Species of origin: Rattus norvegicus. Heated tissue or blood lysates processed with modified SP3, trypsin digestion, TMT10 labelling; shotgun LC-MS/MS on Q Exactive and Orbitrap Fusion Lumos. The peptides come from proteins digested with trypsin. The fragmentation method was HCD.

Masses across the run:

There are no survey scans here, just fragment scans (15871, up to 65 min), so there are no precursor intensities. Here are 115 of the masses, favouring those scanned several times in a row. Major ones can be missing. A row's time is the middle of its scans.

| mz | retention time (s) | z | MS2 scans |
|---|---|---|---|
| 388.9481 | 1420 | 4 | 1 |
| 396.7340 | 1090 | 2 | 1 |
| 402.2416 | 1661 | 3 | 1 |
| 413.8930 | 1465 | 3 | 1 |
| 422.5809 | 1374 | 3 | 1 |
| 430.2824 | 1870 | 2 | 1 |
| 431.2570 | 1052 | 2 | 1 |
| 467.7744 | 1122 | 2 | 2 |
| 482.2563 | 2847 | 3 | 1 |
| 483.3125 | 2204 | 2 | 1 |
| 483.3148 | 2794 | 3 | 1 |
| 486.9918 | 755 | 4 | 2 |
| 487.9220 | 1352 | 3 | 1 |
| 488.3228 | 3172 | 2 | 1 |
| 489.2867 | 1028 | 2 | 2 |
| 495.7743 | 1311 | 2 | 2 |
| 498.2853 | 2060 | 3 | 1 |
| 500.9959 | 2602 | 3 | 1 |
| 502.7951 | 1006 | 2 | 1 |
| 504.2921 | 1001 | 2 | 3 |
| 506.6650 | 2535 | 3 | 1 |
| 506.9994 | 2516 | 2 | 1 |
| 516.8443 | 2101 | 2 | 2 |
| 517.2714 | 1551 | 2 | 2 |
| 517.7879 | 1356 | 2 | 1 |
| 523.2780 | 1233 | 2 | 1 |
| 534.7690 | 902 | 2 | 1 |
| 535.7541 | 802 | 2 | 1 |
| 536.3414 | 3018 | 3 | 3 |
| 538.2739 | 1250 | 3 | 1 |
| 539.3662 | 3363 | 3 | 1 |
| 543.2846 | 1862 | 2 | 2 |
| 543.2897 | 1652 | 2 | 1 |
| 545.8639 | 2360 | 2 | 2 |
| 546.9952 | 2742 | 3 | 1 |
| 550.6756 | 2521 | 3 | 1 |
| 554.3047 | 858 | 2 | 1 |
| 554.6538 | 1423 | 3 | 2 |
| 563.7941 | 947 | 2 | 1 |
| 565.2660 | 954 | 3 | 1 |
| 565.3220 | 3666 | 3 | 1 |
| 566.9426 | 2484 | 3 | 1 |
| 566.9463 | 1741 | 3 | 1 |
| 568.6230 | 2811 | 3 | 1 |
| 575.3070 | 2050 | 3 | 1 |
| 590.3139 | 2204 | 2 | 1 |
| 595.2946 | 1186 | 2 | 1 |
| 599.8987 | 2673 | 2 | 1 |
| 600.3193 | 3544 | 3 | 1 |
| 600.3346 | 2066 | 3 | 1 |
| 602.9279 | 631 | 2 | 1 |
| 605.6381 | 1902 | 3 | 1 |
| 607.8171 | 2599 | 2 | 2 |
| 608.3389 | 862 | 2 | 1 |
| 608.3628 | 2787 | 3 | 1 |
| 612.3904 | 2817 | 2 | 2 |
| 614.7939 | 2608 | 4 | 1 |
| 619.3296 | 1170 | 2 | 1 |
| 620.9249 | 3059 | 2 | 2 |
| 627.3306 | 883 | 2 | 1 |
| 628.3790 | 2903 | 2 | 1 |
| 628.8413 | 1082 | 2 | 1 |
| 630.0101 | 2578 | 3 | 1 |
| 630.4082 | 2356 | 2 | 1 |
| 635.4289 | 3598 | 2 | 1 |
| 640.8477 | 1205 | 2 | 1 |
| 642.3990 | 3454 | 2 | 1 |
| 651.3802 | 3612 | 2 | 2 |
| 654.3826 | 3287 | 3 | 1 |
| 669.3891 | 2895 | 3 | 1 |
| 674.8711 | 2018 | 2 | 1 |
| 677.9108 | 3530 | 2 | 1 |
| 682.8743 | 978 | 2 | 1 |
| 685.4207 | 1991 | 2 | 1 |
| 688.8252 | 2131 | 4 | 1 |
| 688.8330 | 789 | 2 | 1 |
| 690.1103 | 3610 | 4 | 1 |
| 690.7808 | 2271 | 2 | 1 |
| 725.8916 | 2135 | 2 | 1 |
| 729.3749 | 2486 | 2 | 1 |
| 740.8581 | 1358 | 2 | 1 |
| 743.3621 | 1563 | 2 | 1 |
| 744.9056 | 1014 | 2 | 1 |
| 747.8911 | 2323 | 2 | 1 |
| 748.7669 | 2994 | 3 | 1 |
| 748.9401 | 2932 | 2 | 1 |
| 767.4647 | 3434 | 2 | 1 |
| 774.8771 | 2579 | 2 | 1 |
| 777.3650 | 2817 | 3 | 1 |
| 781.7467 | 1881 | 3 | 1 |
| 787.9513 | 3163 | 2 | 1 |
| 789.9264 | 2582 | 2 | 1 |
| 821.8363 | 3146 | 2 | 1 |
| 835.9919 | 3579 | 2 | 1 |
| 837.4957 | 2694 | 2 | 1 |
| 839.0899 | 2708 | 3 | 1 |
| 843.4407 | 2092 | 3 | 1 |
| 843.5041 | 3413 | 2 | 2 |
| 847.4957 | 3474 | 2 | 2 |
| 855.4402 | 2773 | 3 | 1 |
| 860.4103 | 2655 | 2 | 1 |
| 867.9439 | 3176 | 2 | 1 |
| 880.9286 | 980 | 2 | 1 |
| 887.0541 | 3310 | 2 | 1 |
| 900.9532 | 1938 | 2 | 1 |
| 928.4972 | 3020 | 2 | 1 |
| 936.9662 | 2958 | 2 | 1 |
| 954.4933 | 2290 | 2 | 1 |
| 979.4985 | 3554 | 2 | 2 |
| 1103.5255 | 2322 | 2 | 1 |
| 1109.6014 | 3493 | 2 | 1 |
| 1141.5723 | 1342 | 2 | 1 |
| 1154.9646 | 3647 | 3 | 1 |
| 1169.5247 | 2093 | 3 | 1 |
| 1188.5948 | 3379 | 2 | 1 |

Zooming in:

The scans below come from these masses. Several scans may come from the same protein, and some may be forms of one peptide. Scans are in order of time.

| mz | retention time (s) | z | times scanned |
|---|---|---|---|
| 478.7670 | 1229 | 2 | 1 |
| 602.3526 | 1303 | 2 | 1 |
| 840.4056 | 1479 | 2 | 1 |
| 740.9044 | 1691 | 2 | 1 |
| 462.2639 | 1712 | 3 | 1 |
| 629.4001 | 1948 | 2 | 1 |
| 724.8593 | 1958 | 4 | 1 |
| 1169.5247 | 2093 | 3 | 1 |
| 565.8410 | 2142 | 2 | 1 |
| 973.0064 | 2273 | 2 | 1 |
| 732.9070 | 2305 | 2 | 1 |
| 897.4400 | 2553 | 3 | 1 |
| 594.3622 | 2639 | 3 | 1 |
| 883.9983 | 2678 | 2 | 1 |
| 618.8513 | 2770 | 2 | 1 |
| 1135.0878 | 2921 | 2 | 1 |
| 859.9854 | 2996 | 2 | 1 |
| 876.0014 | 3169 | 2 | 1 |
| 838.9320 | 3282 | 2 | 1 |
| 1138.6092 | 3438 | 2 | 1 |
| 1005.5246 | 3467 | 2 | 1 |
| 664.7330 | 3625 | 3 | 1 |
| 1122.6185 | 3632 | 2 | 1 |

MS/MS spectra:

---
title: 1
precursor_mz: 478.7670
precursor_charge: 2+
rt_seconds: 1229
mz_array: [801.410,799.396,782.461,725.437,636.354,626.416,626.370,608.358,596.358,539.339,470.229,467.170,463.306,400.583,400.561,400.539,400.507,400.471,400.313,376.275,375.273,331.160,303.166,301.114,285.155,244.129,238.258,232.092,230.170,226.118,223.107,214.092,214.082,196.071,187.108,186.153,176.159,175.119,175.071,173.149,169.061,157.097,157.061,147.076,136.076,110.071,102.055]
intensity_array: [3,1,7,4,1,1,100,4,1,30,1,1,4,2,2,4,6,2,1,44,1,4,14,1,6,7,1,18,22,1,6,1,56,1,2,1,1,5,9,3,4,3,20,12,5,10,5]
What it could be:
1. SSGVSYK[TMT6plex]: very strong, 98%
Source protein: Cation-independent mannose-6-phosphate receptor (Igf2r, G3V824)
Ions assigned:
  376.275 y(1)
  539.339 y(2)
  626.370 y(3)
  725.437 y(4)
  782.461 y(5)
  175.071 b(2)
  232.092 b(3)
  331.160 b(4)
  608.358 y(3)-18
  157.061 b(2)-18
  214.082 b(3)-18
  147.076 a(2)
  303.166 a(4)
  157.097 internal GV
  187.108 internal VS
  226.118 internal SGV-18
  244.129 internal SGV
  136.076 Imm-Y
  230.170 intact tag

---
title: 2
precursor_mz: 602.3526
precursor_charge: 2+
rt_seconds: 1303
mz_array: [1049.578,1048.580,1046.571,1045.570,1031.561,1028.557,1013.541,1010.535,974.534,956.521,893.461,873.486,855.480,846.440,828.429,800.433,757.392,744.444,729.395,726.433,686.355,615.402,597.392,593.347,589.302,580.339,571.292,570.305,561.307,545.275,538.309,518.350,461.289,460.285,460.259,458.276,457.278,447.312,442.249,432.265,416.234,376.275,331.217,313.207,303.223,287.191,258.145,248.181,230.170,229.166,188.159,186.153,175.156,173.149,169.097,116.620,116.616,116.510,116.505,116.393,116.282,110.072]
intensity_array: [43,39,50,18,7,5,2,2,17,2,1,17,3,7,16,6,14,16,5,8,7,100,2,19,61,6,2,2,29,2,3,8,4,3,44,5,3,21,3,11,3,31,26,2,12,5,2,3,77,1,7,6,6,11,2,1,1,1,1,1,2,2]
What it could be:
1. [TMT6plex]-TEEPAAK[TMT6plex]: very strong, 99%
Source protein: tRNA (adenine(58)-N(1))-methyltransferase non-catalytic subunit TRM6 (Trmt6, A6HQH3)
Ions assigned:
  376.275 y(1)
  447.312 y(2)
  518.350 y(3)
  615.402 y(4)
  744.444 y(5)
  873.486 y(6)
  331.217 b(1)
  460.259 b(2)
  589.302 b(3)
  686.355 b(4)
  757.392 b(5)
  828.429 b(6)
  597.392 y(4)-18
  726.433 y(5)-18
  855.480 y(6)-18
  442.249 b(2)-18
  571.292 b(3)-18
  303.223 a(1)
  432.265 a(2)
  561.307 a(3)
  729.395 a(5)
  800.433 a(6)
  593.347 p-18(2+)
  169.097 internal PA
  230.170 intact tag

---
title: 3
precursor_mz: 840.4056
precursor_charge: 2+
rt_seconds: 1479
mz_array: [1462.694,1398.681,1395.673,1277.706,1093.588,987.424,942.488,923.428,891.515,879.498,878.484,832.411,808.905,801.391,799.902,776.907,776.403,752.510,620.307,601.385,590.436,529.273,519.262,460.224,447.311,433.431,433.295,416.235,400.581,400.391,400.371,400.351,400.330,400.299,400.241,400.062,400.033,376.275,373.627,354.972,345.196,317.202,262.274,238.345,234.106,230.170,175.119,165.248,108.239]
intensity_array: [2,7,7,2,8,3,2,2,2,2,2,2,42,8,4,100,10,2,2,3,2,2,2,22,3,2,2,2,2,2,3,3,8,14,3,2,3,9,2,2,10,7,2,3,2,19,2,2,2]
What it could be: unknown

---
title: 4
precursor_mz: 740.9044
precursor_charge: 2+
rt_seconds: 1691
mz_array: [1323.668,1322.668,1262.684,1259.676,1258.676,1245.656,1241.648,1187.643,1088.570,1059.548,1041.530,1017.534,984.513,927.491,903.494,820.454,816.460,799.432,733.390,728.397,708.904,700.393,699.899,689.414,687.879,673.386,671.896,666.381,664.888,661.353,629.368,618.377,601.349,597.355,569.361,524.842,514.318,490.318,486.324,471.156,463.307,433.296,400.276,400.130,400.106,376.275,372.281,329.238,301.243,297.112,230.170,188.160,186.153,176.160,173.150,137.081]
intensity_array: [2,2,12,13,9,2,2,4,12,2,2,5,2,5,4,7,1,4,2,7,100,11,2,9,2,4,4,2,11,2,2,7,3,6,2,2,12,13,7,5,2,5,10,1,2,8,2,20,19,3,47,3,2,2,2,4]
What it could be:
1. [TMT6plex]-VANM[Oxidation]MAQGGK[TMT6plex]: very strong, 99%
Source protein: Phospholipase B-like 1 (Plbd1, Q5U2V4)
Ions assigned:
  376.275 y(1)
  433.296 y(2)
  490.318 y(3)
  618.377 y(4)
  689.414 y(5)
  820.454 y(6)
  329.238 b(1)
  400.276 b(2)
  514.318 b(3)
  661.353 b(4)
  601.349 y(4)-17
  903.494 y(7)-64
  1017.534 y(8)-64
  1088.570 y(9)-64
  597.355 b(4)-64
  728.397 b(5)-64
  799.432 b(6)-64
  927.491 b(7)-64
  984.513 b(8)-64
  1041.530 b(9)-64
  301.243 a(1)
  372.281 a(2)
  486.324 a(3)
  708.904 p-64(2+)
  230.170 intact tag

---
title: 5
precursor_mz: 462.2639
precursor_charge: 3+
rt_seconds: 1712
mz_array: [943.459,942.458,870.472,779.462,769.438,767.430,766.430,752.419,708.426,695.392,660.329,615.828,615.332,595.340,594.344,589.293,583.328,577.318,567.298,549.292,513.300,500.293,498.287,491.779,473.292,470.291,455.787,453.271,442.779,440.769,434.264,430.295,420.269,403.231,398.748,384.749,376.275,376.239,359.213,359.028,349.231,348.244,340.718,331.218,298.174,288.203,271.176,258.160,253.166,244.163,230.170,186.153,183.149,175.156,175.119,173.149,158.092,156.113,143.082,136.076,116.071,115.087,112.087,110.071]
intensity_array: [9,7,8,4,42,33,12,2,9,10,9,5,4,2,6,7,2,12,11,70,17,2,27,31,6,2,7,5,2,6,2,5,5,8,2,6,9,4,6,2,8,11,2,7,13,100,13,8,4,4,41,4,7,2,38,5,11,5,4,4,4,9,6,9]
What it could be:
1. [TMT6plex]-ERPLAADDLR: very strong, 99%
Source protein: Neurobeachin-like 2 (Nbeal2, A0A8I6A0G8)
Ions assigned:
  175.119 y(1)
  288.203 y(2)
  403.231 y(3)
  589.293 y(5)
  660.329 y(6)
  870.472 y(8)
  359.213 b(1)
  258.160 b(2)(2+)
  398.748 b(5)(2+)
  434.264 b(6)(2+)
  491.779 b(7)(2+)
  549.292 b(8)(2+)
  158.092 y(1)-17
  271.176 y(2)-17
  498.287 b(2)-17
  595.340 b(3)-17
  298.174 b(3)-17(2+)
  708.426 b(4)-17
  779.462 b(5)-17
  331.218 a(1)
  115.087 internal AA-28
  143.082 internal AA
  112.087 Imm-R-17
  230.170 intact tag

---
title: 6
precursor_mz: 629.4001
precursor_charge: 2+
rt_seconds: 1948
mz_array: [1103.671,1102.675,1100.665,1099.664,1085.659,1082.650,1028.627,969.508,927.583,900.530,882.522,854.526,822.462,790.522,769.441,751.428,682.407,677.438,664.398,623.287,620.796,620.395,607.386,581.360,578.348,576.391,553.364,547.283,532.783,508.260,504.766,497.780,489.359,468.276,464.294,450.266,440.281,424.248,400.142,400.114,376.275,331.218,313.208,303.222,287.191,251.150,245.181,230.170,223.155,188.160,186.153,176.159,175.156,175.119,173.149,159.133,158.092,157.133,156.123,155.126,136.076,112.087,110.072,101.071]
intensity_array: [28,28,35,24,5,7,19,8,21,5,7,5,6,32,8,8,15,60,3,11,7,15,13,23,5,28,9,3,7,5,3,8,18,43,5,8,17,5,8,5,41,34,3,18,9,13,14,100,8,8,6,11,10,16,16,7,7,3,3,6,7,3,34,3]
What it could be:
1. [TMT6plex]-THLTSLK[TMT6plex]: very strong, 99%
Source protein: Translin (Tsn, E9PT79)
Ions assigned:
  376.275 y(1)
  489.359 y(2)
  576.391 y(3)
  677.438 y(4)
  790.522 y(5)
  927.583 y(6)
  464.294 y(6)(2+)
  331.218 b(1)
  468.276 b(2)
  581.360 b(3)
  682.407 b(4)
  769.441 b(5)
  882.522 b(6)
  450.266 b(2)-18
  664.398 b(4)-18
  751.428 b(5)-18
  303.222 a(1)
  440.281 a(2)
  553.364 a(3)
  854.526 a(6)
  620.395 p-18(2+)
  223.155 internal HL-28
  251.150 internal HL
  110.072 Imm-H
  230.170 intact tag

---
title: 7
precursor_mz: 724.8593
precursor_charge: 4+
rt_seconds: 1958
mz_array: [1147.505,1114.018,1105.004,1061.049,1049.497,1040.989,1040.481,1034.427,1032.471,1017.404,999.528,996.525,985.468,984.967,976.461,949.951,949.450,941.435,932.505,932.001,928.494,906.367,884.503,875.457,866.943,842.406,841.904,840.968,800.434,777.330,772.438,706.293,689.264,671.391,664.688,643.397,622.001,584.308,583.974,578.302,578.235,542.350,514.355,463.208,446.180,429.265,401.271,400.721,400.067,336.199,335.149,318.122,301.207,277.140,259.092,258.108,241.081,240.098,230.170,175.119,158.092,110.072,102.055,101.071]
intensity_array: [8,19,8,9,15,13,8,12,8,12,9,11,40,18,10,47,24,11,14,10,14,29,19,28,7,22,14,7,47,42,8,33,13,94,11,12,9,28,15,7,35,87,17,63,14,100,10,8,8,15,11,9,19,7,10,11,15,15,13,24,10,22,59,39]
What it could be:
1. [TMT6plex]-AQLEEQASQHRLELQEAQDQC[Carbamidomethyl]R: very strong, 99%
Source protein: CAP-GLY domain containing linker protein 2 (Clip2, G3V949)
Ions assigned:
  175.119 y(1)
  335.149 y(2)
  463.208 y(3)
  578.235 y(4)
  706.293 y(5)
  777.330 y(6)
  906.367 y(7)
  1034.427 y(8)
  1147.505 y(9)
  841.904 y(13)(2+)
  949.450 y(15)(2+)
  984.967 y(16)(2+)
  301.207 b(1)
  429.265 b(2)
  542.350 b(3)
  671.391 b(4)
  800.434 b(5)
  928.494 b(6)
  999.528 b(7)
  875.457 b(13)(2+)
  583.974 b(13)(3+)
  932.001 b(14)(2+)
  158.092 y(1)-17
  318.122 y(2)-17
  446.180 y(3)-17
  689.264 y(5)-17
  1017.404 y(8)-17
  976.461 y(16)-17(2+)
  1040.481 y(17)-17(2+)
  1105.004 y(18)-17(2+)
  866.943 b(13)-17(2+)
  401.271 a(2)
  514.355 a(3)
  643.397 a(4)
  772.438 a(5)
  240.098 internal EQ-18
  241.081 internal EE-18
  258.108 internal EQ
  259.092 internal EE
  101.071 Imm-Q
  102.055 Imm-E
  110.072 Imm-H
  230.170 intact tag
  584.308 b(13)(3+) M+1
  842.406 y(13)(2+) M+1
  932.505 b(14)(2+) M+1
  949.951 y(15)(2+) M+1
  985.468 y(16)(2+) M+1
  1040.989 y(17)-17(2+) M+1

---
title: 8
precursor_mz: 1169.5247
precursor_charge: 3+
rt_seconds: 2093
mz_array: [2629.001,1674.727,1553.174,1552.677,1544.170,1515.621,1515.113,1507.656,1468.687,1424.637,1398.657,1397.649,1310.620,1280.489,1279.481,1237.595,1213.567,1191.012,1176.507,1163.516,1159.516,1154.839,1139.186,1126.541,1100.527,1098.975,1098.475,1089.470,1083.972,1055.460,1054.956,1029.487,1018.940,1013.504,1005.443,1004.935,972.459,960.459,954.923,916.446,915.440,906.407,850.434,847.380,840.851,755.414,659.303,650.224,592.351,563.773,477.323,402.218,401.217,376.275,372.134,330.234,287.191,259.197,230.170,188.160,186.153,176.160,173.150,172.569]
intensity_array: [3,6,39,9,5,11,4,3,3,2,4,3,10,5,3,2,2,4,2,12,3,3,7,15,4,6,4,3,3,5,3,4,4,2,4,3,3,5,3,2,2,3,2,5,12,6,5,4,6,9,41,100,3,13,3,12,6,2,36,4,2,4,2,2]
What it could be:
1. [TMT6plex]-GDPC[Carbamidomethyl]STIC[Carbamidomethyl]C[Carbamidomethyl]REDLNEASPSPGGC[Carbamidomethyl]YDTK[TMT6plex] with an M+2 precursor: moderate, 80%
2. [TMT6plex]-GDPC[Carbamidomethyl]STIC[Carbamidomethyl]C[Carbamidomethyl]REDLN[Deamidated]EASPSPGGC[Carbamidomethyl]YDTK[TMT6plex] with an M+1 precursor: very weak, 15%
Source protein: Phospholipase B-like 1 (Plbd1, Q5U2V4)
Ions assigned (first sequence):
  376.275 y(1)
  477.323 y(2)
  592.351 y(3)
  755.414 y(4)
  915.440 y(5)
  972.459 y(6)
  1029.487 y(7)
  1126.541 y(8)
  563.773 y(8)(2+)
  1213.567 y(9)
  1310.620 y(10)
  1397.649 y(11)
  1468.687 y(12)
  287.191 b(1)
  402.218 b(2)
  659.303 b(4)
  847.380 b(6)
  960.459 b(7)
  840.851 b(12)(2+)
  1018.940 b(15)(2+)
  1089.470 b(17)-17(2+)
  259.197 a(1)
  372.134 internal PGGC[Carbamidomethyl]
  650.224 internal PGGC[Carbamidomethyl]YD
  230.170 intact tag
  916.446 y(5) M+1
  1398.657 y(11) M+1

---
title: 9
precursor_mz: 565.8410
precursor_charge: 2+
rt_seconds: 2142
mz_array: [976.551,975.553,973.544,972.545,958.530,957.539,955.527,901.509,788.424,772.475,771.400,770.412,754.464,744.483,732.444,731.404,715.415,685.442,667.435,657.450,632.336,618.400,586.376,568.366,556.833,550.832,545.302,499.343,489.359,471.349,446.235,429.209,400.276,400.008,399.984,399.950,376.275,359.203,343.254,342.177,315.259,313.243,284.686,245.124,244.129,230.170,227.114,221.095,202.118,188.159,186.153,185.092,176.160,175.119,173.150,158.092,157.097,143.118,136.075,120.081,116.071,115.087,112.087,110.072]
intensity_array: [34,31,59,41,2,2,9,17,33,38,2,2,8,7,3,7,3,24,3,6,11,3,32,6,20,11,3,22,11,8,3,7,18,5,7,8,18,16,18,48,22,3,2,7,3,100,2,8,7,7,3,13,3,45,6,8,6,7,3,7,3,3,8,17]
What it could be:
1. [TMT6plex]-LGVSVSPSR: very strong, 99%
Source protein: Zinc finger CCCH domain-containing protein 18 (Zc3h18, Q6TQE1)
Ions assigned:
  175.119 y(1)
  359.203 y(3)
  446.235 y(4)
  545.302 y(5)
  632.336 y(6)
  731.404 y(7)
  788.424 y(8)
  343.254 b(1)
  400.276 b(2)
  499.343 b(3)
  586.376 b(4)
  685.442 b(5)
  772.475 b(6)
  158.092 y(1)-17
  245.124 y(2)-17
  342.177 y(3)-17
  429.209 y(4)-17
  770.412 y(8)-18
  771.400 y(8)-17
  568.366 b(4)-18
  667.435 b(5)-18
  754.464 b(6)-18
  315.259 a(1)
  471.349 a(3)
  657.450 a(5)
  744.483 a(6)
  556.833 p-18(2+)
  157.097 internal GV
  185.092 internal SP
  244.129 internal GVS
  112.087 Imm-R-17
  230.170 intact tag

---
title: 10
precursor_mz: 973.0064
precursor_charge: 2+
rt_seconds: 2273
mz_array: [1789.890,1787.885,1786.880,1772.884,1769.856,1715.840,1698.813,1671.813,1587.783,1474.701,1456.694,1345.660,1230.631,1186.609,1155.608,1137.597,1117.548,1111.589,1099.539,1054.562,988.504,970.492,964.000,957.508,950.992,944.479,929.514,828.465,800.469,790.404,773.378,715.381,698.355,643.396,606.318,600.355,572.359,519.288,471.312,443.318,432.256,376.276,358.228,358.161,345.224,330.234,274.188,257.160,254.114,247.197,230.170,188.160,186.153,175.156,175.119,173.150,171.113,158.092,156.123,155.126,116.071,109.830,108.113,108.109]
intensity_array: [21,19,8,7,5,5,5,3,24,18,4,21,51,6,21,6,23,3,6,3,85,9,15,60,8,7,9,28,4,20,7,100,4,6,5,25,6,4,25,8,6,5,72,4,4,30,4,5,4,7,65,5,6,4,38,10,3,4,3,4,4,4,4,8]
What it could be:
1. [TMT6plex]-QLEDIEPTPSSSSAVR: very strong, 99%
Source protein: WD repeat-containing protein 70 (Wdr70, Q5EB92)
Ions assigned:
  175.119 y(1)
  274.188 y(2)
  345.224 y(3)
  432.256 y(4)
  519.288 y(5)
  606.318 y(6)
  790.404 y(8)
  988.504 y(10)
  1117.548 y(11)
  1230.631 y(12)
  1345.660 y(13)
  1474.701 y(14)
  1587.783 y(15)
  358.228 b(1)
  471.312 b(2)
  600.355 b(3)
  715.381 b(4)
  828.465 b(5)
  957.508 b(6)
  1054.562 b(7)
  1155.608 b(8)
  1671.813 b(14)
  158.092 y(1)-17
  257.160 y(2)-17
  773.378 y(8)-17
  970.492 y(10)-18
  1099.539 y(11)-18
  1456.694 y(14)-18
  698.355 b(4)-17
  1137.597 b(8)-18
  330.234 a(1)
  443.318 a(2)
  572.359 a(3)
  800.469 a(5)
  929.514 a(6)
  964.000 p-18(2+)
  171.113 internal AV
  358.161 internal LED
  230.170 intact tag

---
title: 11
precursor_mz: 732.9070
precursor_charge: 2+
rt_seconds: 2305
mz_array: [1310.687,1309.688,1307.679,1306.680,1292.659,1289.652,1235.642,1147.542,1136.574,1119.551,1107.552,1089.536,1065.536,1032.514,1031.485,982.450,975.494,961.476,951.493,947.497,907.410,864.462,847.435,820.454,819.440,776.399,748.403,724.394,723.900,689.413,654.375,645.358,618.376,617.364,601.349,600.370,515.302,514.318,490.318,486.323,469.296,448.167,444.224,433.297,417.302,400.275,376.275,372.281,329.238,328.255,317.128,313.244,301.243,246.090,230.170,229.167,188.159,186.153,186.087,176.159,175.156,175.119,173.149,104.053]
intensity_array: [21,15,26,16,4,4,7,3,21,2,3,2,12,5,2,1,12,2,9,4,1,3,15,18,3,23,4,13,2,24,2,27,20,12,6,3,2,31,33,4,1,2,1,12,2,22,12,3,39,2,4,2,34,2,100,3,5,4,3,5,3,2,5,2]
Against scan 4, the neutral mass is about 15.99 Da lighter. The peaks in common include that scan's b(2), b(3), y(1), y(2), y(3), y(4), y(5) and y(6). Shifted by that mass: that scan's b(4) to 645.358.
What it could be:
1. [TMT6plex]-VANMMAQGGK[TMT6plex]: very strong, 99%
Source protein: Phospholipase B-like 1 (Plbd1, Q5U2V4)
Ions assigned:
  376.275 y(1)
  433.297 y(2)
  490.318 y(3)
  618.376 y(4)
  689.413 y(5)
  820.454 y(6)
  951.493 y(7)
  1065.536 y(8)
  1136.574 y(9)
  329.238 b(1)
  400.275 b(2)
  514.318 b(3)
  645.358 b(4)
  776.399 b(5)
  847.435 b(6)
  975.494 b(7)
  1032.514 b(8)
  1089.536 b(9)
  600.370 y(4)-18
  601.349 y(4)-17
  1119.551 y(9)-17
  301.243 a(1)
  372.281 a(2)
  486.323 a(3)
  617.364 a(4)
  748.403 a(5)
  819.440 a(6)
  947.497 a(7)
  723.900 p-18(2+)
  724.394 p-17(2+)
  186.087 internal AN
  246.090 internal NM
  317.128 internal ANM
  448.167 internal ANMM
  104.053 Imm-M
  230.170 intact tag

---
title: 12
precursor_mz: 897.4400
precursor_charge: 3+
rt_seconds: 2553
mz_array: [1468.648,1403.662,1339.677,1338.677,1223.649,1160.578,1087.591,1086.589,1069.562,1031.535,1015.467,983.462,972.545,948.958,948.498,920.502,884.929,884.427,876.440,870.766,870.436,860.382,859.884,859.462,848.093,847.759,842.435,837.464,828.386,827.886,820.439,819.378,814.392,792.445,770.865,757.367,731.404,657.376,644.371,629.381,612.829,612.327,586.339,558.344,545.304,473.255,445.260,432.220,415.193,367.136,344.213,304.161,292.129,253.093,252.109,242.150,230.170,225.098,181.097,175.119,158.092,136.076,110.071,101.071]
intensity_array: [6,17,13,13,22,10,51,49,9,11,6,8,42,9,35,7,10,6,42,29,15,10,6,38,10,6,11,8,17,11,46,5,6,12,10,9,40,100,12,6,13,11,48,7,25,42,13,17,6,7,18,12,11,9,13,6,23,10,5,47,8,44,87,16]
What it could be:
1. [TMT6plex]-NELAYQM[Oxidation]EQDHNLQSVLQER: very strong, 99%
Source protein: ATP-dependent RNA helicase A (Dhx9, A0A8I6ABZ7)
Ions assigned:
  175.119 y(1)
  304.161 y(2)
  432.220 y(3)
  545.304 y(4)
  644.371 y(5)
  731.404 y(6)
  859.462 y(7)
  972.545 y(8)
  1086.589 y(9)
  1223.649 y(10)
  612.327 y(10)(2+)
  1338.677 y(11)
  344.213 b(1)
  473.255 b(2)
  586.339 b(3)
  657.376 b(4)
  820.439 b(5)
  948.498 b(6)
  859.884 b(12)(2+)
  158.092 y(1)-17
  415.193 y(3)-17
  842.435 y(7)-17
  1069.562 y(9)-17
  1031.535 b(7)-64
  1160.578 b(8)-64
  1403.662 b(10)-64
  1015.467 b(15)-17(2+)
  445.260 a(2)
  558.344 a(3)
  629.381 a(4)
  792.445 a(5)
  920.502 a(6)
  225.098 internal DH-28
  242.150 internal LQ
  252.109 internal HN
  253.093 internal DH
  292.129 internal YQ
  367.136 internal DHN
  101.071 Imm-Q
  110.071 Imm-H
  136.076 Imm-Y
  230.170 intact tag
  612.829 y(10)(2+) M+1
  860.382 b(12)(2+) M+1
  1087.591 y(9) M+1
  1339.677 y(11) M+1

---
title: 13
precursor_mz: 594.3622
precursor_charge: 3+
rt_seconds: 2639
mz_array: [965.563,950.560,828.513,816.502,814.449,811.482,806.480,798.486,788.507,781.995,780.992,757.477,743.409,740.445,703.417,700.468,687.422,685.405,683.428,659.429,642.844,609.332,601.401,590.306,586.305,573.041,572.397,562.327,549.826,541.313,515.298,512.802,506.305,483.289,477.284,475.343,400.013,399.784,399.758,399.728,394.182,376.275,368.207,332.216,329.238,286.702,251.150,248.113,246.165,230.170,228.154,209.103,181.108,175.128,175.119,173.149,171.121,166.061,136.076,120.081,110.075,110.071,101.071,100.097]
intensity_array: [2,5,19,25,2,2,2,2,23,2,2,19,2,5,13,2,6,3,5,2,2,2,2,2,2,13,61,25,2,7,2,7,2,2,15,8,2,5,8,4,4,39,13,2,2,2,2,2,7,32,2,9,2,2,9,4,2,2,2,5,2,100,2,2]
What it could be: not identified

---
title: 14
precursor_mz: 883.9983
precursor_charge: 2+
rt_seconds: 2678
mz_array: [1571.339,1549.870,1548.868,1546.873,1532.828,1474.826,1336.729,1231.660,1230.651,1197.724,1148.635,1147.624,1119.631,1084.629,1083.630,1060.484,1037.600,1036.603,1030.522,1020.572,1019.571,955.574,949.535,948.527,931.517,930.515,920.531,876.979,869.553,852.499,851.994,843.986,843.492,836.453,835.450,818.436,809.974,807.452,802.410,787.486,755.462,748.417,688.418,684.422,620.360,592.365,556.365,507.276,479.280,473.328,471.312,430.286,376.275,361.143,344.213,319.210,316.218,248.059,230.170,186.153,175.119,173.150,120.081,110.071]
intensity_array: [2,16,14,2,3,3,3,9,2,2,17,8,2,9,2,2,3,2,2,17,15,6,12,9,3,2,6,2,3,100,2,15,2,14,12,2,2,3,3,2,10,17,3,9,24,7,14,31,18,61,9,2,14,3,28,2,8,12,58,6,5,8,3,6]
What it could be:
1. [TMT6plex]-NYIQSLAQM[Oxidation]PK[TMT6plex]: very strong, 99%
Source protein: Mitogen-activated protein kinase 14 (Mapk14, P70618)
Ions assigned:
  376.275 y(1)
  473.328 y(2)
  344.213 b(1)
  507.276 b(2)
  620.360 b(3)
  748.417 b(4)
  835.450 b(5)
  948.527 b(6)
  1019.571 b(7)
  1147.624 b(8)
  556.365 y(3)-64
  684.422 y(4)-64
  755.462 y(5)-64
  955.574 y(7)-64
  1083.630 y(8)-64
  316.218 a(1)
  479.280 a(2)
  592.365 a(3)
  807.452 a(5)
  1119.631 a(8)
  851.994 p-64(2+)
  230.170 intact tag
  1020.572 b(7) M+1

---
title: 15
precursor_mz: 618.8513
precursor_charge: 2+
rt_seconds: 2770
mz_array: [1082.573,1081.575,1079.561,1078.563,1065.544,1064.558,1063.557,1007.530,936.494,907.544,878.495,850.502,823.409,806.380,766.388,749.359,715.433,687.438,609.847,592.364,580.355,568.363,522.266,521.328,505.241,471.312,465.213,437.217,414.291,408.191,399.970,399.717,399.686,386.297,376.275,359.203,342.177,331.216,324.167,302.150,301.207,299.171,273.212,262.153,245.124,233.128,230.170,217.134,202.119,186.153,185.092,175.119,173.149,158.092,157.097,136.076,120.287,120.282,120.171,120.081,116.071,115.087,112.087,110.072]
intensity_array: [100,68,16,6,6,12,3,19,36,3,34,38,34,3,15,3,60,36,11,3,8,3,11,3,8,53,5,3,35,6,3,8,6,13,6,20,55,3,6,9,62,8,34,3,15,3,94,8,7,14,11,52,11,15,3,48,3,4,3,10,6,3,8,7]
What it could be:
1. [TMT6plex]-ALGPFYPSR: very strong, 99%
Source protein: Alpha-crystallin A chain (Cryaa, P24623)
Ions assigned:
  175.119 y(1)
  262.153 y(2)
  359.203 y(3)
  522.266 y(4)
  766.388 y(6)
  823.409 y(7)
  936.494 y(8)
  301.207 b(1)
  414.291 b(2)
  471.312 b(3)
  568.363 b(4)
  715.433 b(5)
  878.495 b(6)
  158.092 y(1)-17
  245.124 y(2)-17
  342.177 y(3)-17
  505.241 y(4)-17
  749.359 y(6)-17
  806.380 y(7)-17
  273.212 a(1)
  386.297 a(2)
  687.438 a(5)
  850.502 a(6)
  609.847 p-18(2+)
  157.097 internal PS-28
  185.092 internal PS
  302.150 internal GPF
  408.191 internal PFY
  465.213 internal GPFY
  112.087 Imm-R-17
  120.081 Imm-F
  136.076 Imm-Y
  230.170 intact tag

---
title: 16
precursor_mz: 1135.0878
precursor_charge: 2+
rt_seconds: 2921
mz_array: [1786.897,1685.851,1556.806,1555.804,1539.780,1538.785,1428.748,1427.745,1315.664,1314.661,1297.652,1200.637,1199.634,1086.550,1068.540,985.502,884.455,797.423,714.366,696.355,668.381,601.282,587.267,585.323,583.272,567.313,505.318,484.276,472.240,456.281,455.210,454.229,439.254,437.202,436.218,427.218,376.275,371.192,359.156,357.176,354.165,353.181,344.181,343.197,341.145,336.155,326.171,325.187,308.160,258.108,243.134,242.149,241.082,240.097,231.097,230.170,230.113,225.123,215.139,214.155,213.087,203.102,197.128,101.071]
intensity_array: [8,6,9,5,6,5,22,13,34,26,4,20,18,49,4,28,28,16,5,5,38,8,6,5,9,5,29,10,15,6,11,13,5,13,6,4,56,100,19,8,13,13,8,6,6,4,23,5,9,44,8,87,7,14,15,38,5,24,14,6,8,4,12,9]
What it could be:
1. IQEITEQLDITTSEYEK[TMT6plex]: very strong, 99%
Source protein: 60 kDa heat shock protein, mitochondrial (Hspd1, P63039)
Ions assigned:
  376.275 y(1)
  505.318 y(2)
  668.381 y(3)
  797.423 y(4)
  884.455 y(5)
  985.502 y(6)
  1086.550 y(7)
  1199.634 y(8)
  1314.661 y(9)
  1427.745 y(10)
  1555.804 y(11)
  242.149 b(2)
  371.192 b(3)
  484.276 b(4)
  585.323 b(5)
  714.366 b(6)
  1068.540 y(7)-18
  1538.785 y(11)-17
  225.123 b(2)-17
  353.181 b(3)-18
  354.165 b(3)-17
  567.313 b(5)-18
  696.355 b(6)-18
  214.155 a(2)
  343.197 a(3)
  456.281 a(4)
  197.128 internal IT-18
  203.102 internal TT
  213.087 internal TE-18
  215.139 internal IT
  230.113 internal QE-28
  231.097 internal TE
  240.097 internal QE-18
  243.134 internal EI
  258.108 internal QE
  326.171 internal EIT-18
  341.145 internal TEQ-18
  344.181 internal EIT
  357.176 internal QLD
  359.156 internal TEQ
  472.240 internal QEIT
  101.071 Imm-Q
  230.170 intact tag
  1200.637 y(8) M+1
  1315.664 y(9) M+1
  1428.748 y(10) M+1
  1539.780 y(11)-17 M+1

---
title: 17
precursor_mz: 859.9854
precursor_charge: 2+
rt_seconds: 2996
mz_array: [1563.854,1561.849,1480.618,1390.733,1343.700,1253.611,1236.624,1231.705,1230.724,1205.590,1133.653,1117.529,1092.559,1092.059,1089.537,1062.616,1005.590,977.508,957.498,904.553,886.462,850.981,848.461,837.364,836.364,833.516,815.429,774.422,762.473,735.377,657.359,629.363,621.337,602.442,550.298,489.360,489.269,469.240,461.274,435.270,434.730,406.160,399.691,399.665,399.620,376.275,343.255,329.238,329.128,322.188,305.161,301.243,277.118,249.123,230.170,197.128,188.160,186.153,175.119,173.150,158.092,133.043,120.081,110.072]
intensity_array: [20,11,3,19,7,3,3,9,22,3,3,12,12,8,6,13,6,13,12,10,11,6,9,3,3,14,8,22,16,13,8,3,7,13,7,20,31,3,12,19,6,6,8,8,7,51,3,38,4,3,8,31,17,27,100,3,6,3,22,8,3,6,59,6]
What it could be:
1. [TMT6plex]-VC[Carbamidomethyl]PAGTAAC[Carbamidomethyl]LLK[TMT6plex]: very strong, 99%
Source protein: Cation-independent mannose-6-phosphate receptor (Igf2r, G3V824)
Ions assigned:
  376.275 y(1)
  489.360 y(2)
  602.442 y(3)
  762.473 y(4)
  833.516 y(5)
  904.553 y(6)
  1005.590 y(7)
  1062.616 y(8)
  1133.653 y(9)
  1390.733 y(11)
  329.238 b(1)
  489.269 b(2)
  657.359 b(4)
  815.429 b(6)
  886.462 b(7)
  957.498 b(8)
  1117.529 b(9)
  1343.700 b(11)
  301.243 a(1)
  461.274 a(2)
  629.363 a(4)
  1089.537 a(9)
  850.981 p-18(2+)
  329.128 internal C[Carbamidomethyl]PA
  469.240 internal PAGTAA
  133.043 Imm-C(cam)
  230.170 intact tag

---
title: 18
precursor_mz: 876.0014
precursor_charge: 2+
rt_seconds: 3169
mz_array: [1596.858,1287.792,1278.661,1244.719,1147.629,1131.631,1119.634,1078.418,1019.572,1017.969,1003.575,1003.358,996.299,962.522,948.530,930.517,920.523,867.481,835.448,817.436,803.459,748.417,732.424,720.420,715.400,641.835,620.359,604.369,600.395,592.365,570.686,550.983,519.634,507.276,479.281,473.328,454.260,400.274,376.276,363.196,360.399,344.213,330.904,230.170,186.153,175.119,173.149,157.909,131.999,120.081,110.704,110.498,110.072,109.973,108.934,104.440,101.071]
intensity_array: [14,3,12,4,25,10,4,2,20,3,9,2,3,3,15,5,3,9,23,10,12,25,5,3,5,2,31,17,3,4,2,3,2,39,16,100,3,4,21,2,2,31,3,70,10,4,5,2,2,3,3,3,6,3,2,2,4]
Compared with scan 14, the neutral mass is about 15.99 Da lighter. Recurring here: scan 14's b(3), b(4), b(5), b(6), b(7), b(8), y(1) and y(2).
What it could be:
1. [TMT6plex]-NYIQSLAQMPK[TMT6plex]: very strong, 99%
Source protein: Mitogen-activated protein kinase 14 (Mapk14, P70618)
Ions assigned:
  376.276 y(1)
  473.328 y(2)
  604.369 y(3)
  732.424 y(4)
  803.459 y(5)
  1003.575 y(7)
  1131.631 y(8)
  1244.719 y(9)
  344.213 b(1)
  507.276 b(2)
  620.359 b(3)
  748.417 b(4)
  835.448 b(5)
  948.530 b(6)
  1019.572 b(7)
  1147.629 b(8)
  1278.661 b(9)
  715.400 y(4)-17
  817.436 b(5)-18
  930.517 b(6)-18
  479.281 a(2)
  592.365 a(3)
  720.420 a(4)
  1119.634 a(8)
  867.481 p-17(2+)
  101.071 Imm-Q
  230.170 intact tag

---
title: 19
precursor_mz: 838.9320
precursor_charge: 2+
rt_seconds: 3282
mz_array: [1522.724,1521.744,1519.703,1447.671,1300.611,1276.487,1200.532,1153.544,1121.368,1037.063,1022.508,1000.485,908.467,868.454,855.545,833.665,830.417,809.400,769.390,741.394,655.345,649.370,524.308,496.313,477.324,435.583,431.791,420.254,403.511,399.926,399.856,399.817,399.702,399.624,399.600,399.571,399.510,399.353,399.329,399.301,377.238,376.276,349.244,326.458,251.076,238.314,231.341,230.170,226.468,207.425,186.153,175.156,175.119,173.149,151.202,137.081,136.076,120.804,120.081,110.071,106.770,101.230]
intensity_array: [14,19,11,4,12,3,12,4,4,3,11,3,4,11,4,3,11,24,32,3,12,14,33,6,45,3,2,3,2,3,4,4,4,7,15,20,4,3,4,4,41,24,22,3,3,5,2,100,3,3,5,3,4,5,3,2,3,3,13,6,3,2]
What it could be:
1. [TMT6plex]-FFMNVC[Carbamidomethyl]GDTK[TMT6plex]: very strong, 99%
Source protein: Cation-independent mannose-6-phosphate receptor (Igf2r, G3V824)
Ions assigned:
  376.276 y(1)
  477.324 y(2)
  649.370 y(4)
  809.400 y(5)
  908.467 y(6)
  1022.508 y(7)
  1153.544 y(8)
  1300.611 y(9)
  377.238 b(1)
  524.308 b(2)
  655.345 b(3)
  769.390 b(4)
  868.454 b(5)
  1200.532 b(8)
  349.244 a(1)
  496.313 a(2)
  741.394 a(4)
  830.417 p-17(2+)
  120.081 Imm-F
  230.170 intact tag

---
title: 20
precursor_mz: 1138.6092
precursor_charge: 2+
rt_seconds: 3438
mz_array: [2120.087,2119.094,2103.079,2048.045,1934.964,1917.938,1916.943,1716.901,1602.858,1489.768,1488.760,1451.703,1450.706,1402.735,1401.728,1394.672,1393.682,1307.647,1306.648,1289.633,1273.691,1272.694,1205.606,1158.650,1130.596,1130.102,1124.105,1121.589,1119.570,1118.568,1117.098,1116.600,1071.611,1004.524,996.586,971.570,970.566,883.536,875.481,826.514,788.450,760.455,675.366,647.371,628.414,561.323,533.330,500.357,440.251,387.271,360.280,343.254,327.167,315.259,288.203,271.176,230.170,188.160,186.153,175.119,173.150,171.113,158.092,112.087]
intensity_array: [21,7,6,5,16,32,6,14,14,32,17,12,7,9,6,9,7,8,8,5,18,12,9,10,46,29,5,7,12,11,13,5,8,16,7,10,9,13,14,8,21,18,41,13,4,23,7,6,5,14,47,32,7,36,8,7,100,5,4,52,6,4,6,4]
What it could be:
1. [TMT6plex]-IW[Dioxidation]NLSENSTSGPTQLVLR: strong, 90%
Source protein: F-box-like/WD repeat-containing protein TBL1XR1 (Tbl1xr1, A6IHE1)
Ions assigned:
  175.119 y(1)
  288.203 y(2)
  387.271 y(3)
  500.357 y(4)
  628.414 y(5)
  826.514 y(7)
  883.536 y(8)
  970.566 y(9)
  1071.611 y(10)
  1158.650 y(11)
  1272.694 y(12)
  1401.728 y(13)
  1488.760 y(14)
  343.254 b(1)
  561.323 b(2)
  675.366 b(3)
  788.450 b(4)
  875.481 b(5)
  1004.524 b(6)
  1118.568 b(7)
  1205.606 b(8)
  1306.648 b(9)
  1393.682 b(10)
  1450.706 b(11)
  158.092 y(1)-17
  271.176 y(2)-17
  1916.943 y(17)-17
  315.259 a(1)
  533.330 a(2)
  647.371 a(3)
  760.455 a(4)
  1130.102 p-17(2+)
  327.167 internal PTQ
  440.251 internal PTQL
  112.087 Imm-R-17
  230.170 intact tag
  971.570 y(9) M+1
  1119.570 b(7) M+1
  1130.596 p-17(2+) M+1
  1273.691 y(12) M+1
  1307.647 b(9) M+1
  1402.735 y(13) M+1
  1451.703 b(11) M+1

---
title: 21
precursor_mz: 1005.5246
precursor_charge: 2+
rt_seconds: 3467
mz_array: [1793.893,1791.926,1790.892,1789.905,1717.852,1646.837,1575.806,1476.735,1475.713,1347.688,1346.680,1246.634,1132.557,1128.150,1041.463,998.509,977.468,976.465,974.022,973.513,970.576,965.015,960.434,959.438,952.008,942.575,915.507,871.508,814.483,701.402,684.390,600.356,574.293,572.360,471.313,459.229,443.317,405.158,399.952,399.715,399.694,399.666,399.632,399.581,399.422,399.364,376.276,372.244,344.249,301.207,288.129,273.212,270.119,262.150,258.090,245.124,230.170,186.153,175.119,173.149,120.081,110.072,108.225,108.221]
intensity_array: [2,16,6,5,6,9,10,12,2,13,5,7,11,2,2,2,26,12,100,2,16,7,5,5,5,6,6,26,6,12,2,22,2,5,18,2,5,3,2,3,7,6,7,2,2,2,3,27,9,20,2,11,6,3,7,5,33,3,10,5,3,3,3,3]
What it could be:
1. [TMT6plex]-AAVETLGVPC[Carbamidomethyl]FLGGM[Oxidation]SR: very strong, 99%
Source protein: 2-hydroxyacyl-CoA lyase 2 (Ilvbl, A6K931)
Ions assigned:
  175.119 y(1)
  262.150 y(2)
  301.207 b(1)
  372.244 b(2)
  471.313 b(3)
  600.356 b(4)
  701.402 b(5)
  814.483 b(6)
  871.508 b(7)
  970.576 b(8)
  245.124 y(2)-17
  459.229 y(5)-64
  976.465 y(9)-64
  1132.557 y(11)-64
  1346.680 y(13)-64
  273.212 a(1)
  344.249 a(2)
  443.317 a(3)
  572.360 a(4)
  942.575 a(8)
  405.158 internal PC[Carbamidomethyl]F
  120.081 Imm-F
  230.170 intact tag

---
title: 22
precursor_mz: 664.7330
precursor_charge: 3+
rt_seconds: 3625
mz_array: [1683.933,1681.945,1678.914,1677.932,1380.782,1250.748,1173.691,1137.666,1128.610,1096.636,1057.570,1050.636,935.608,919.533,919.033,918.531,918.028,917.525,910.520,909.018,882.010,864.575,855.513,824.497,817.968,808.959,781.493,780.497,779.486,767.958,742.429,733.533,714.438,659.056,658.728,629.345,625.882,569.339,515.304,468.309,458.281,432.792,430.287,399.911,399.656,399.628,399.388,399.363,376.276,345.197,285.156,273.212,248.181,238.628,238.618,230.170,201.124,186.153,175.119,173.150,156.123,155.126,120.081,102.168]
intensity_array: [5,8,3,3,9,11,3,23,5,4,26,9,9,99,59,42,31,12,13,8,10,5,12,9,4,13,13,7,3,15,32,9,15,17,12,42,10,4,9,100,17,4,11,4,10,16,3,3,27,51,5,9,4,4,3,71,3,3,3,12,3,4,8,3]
What it could be:
1. [TMT6plex]-DIGNIISDAMK[TMT6plex]K[TMT6plex]: very strong, 99%
Source protein: 60 kDa heat shock protein, mitochondrial (Hspd1, P63039)
Ions assigned:
  376.276 y(1)
  733.533 y(2)
  864.575 y(3)
  432.792 y(3)(2+)
  935.608 y(4)
  468.309 y(4)(2+)
  1050.636 y(5)
  1137.666 y(6)
  569.339 y(6)(2+)
  1250.748 y(7)
  625.882 y(7)(2+)
  767.958 y(10)(2+)
  824.497 y(11)(2+)
  345.197 b(1)
  458.281 b(2)
  515.304 b(3)
  629.345 b(4)
  742.429 b(5)
  855.513 b(6)
  1057.570 b(8)
  1128.610 b(9)
  808.959 b(11)(2+)
  430.287 a(2)
  714.438 a(5)
  658.728 p-18(3+)
  659.056 p-17(3+)
  201.124 internal IS
  285.156 internal IGN
  230.170 intact tag

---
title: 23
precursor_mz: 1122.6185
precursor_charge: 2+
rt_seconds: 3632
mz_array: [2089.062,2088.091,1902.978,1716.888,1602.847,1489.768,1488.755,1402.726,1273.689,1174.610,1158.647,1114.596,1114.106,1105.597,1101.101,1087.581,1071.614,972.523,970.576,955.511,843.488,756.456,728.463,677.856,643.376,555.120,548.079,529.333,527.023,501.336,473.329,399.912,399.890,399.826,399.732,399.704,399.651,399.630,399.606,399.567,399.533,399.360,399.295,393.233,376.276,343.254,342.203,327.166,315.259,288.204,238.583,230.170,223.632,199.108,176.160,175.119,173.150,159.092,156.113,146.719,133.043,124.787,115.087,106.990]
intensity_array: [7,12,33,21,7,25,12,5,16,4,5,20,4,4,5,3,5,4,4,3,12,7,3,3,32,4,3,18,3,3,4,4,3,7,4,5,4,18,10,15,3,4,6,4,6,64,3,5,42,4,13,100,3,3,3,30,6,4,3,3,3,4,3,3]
Against scan 20, this peptide measures about 31.98 Da lighter. The peaks in common include scan 20's b(1), y(1), y(2), y(9), y(10), y(11) and y(14). Shifted by that mass: that scan's b(2) to 529.333, b(3) to 643.376, b(4) to 756.456, b(5) to 843.488, b(6) to 972.523.
What it could be:
1. [TMT6plex]-IWNLSENSTSGPTQLVLR: very strong, 99%
Source protein: F-box-like/WD repeat-containing protein TBL1XR1 (Tbl1xr1, A6IHE1)
Ions assigned:
  175.119 y(1)
  288.204 y(2)
  970.576 y(9)
  1071.614 y(10)
  1158.647 y(11)
  1488.755 y(14)
  343.254 b(1)
  529.333 b(2)
  643.376 b(3)
  756.456 b(4)
  843.488 b(5)
  972.523 b(6)
  955.511 b(6)-17
  315.259 a(1)
  501.336 a(2)
  728.463 a(4)
  1114.106 p-17(2+)
  327.166 internal PTQ
  159.092 Imm-W
  230.170 intact tag

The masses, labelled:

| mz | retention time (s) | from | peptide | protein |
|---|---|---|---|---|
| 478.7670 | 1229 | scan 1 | SSGVSYK[TMT6plex] | Igf2r |
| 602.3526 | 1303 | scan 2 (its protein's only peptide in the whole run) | [TMT6plex]-TEEPAAK[TMT6plex] | Trmt6 (rests on one peptide) |
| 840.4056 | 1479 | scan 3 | unlabelled | - |
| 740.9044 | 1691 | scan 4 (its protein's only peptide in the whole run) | [TMT6plex]-VANM[Oxidation]MAQGGK[TMT6plex] | Plbd1 (rests on one peptide) |
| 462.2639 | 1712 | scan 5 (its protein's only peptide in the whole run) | [TMT6plex]-ERPLAADDLR | Nbeal2 (rests on one peptide) |
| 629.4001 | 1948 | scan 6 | [TMT6plex]-THLTSLK[TMT6plex] | Tsn |
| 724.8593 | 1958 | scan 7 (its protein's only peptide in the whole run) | [TMT6plex]-AQLEEQASQHRLELQEAQDQC[Carbamidomethyl]R | Clip2 (rests on one peptide) |
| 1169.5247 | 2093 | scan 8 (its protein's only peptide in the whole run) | [TMT6plex]-GDPC[Carbamidomethyl]STIC[Carbamidomethyl]C[Carbamidomethyl]REDLNEASPSPGGC[Carbamidomethyl]YDTK[TMT6plex] with an M+2 precursor (uncertain) | Plbd1 (rests on one peptide) |
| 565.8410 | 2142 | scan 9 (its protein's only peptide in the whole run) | [TMT6plex]-LGVSVSPSR | Zc3h18 (rests on one peptide) |
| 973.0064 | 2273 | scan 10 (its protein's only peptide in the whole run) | [TMT6plex]-QLEDIEPTPSSSSAVR | Wdr70 (rests on one peptide) |
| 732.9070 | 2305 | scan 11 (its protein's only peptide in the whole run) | [TMT6plex]-VANMMAQGGK[TMT6plex] | Plbd1 (rests on one peptide) |
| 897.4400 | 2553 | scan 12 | [TMT6plex]-NELAYQM[Oxidation]EQDHNLQSVLQER | Dhx9 |
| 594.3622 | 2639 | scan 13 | unlabelled | - |
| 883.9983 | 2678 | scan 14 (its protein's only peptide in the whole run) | [TMT6plex]-NYIQSLAQM[Oxidation]PK[TMT6plex] | Mapk14 (rests on one peptide) |
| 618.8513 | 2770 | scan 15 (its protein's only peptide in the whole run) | [TMT6plex]-ALGPFYPSR | Cryaa (rests on one peptide) |
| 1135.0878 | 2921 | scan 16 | IQEITEQLDITTSEYEK[TMT6plex] | Hspd1 |
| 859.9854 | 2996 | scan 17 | [TMT6plex]-VC[Carbamidomethyl]PAGTAAC[Carbamidomethyl]LLK[TMT6plex] | Igf2r |
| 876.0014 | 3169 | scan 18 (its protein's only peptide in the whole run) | [TMT6plex]-NYIQSLAQMPK[TMT6plex] | Mapk14 (rests on one peptide) |
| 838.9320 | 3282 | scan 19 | [TMT6plex]-FFMNVC[Carbamidomethyl]GDTK[TMT6plex] | Igf2r |
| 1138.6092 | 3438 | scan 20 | [TMT6plex]-IW[Dioxidation]NLSENSTSGPTQLVLR | Tbl1xr1 |
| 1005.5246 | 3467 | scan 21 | [TMT6plex]-AAVETLGVPC[Carbamidomethyl]FLGGM[Oxidation]SR | Ilvbl |
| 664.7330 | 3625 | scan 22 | [TMT6plex]-DIGNIISDAMK[TMT6plex]K[TMT6plex] | Hspd1 |
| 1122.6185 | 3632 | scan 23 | [TMT6plex]-IWNLSENSTSGPTQLVLR | Tbl1xr1 |

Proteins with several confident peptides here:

- Scans 1, 17 and 19: 3 peptides of Cation-independent mannose-6-phosphate receptor (Igf2r, G3V824). These scans cover residues 220-231, 355-364 and 2334-2340 of its 2481 residues.
- Scans 4, 8 and 11: 2 peptides of Phospholipase B-like 1 (Plbd1, Q5U2V4). These scans cover residues 329-338 and 468-494 of its 550 residues.
- Scans 16 and 22: 2 peptides of 60 kDa heat shock protein, mitochondrial (Hspd1, P63039). These scans cover residues 181-192 and 371-387 of its 573 residues.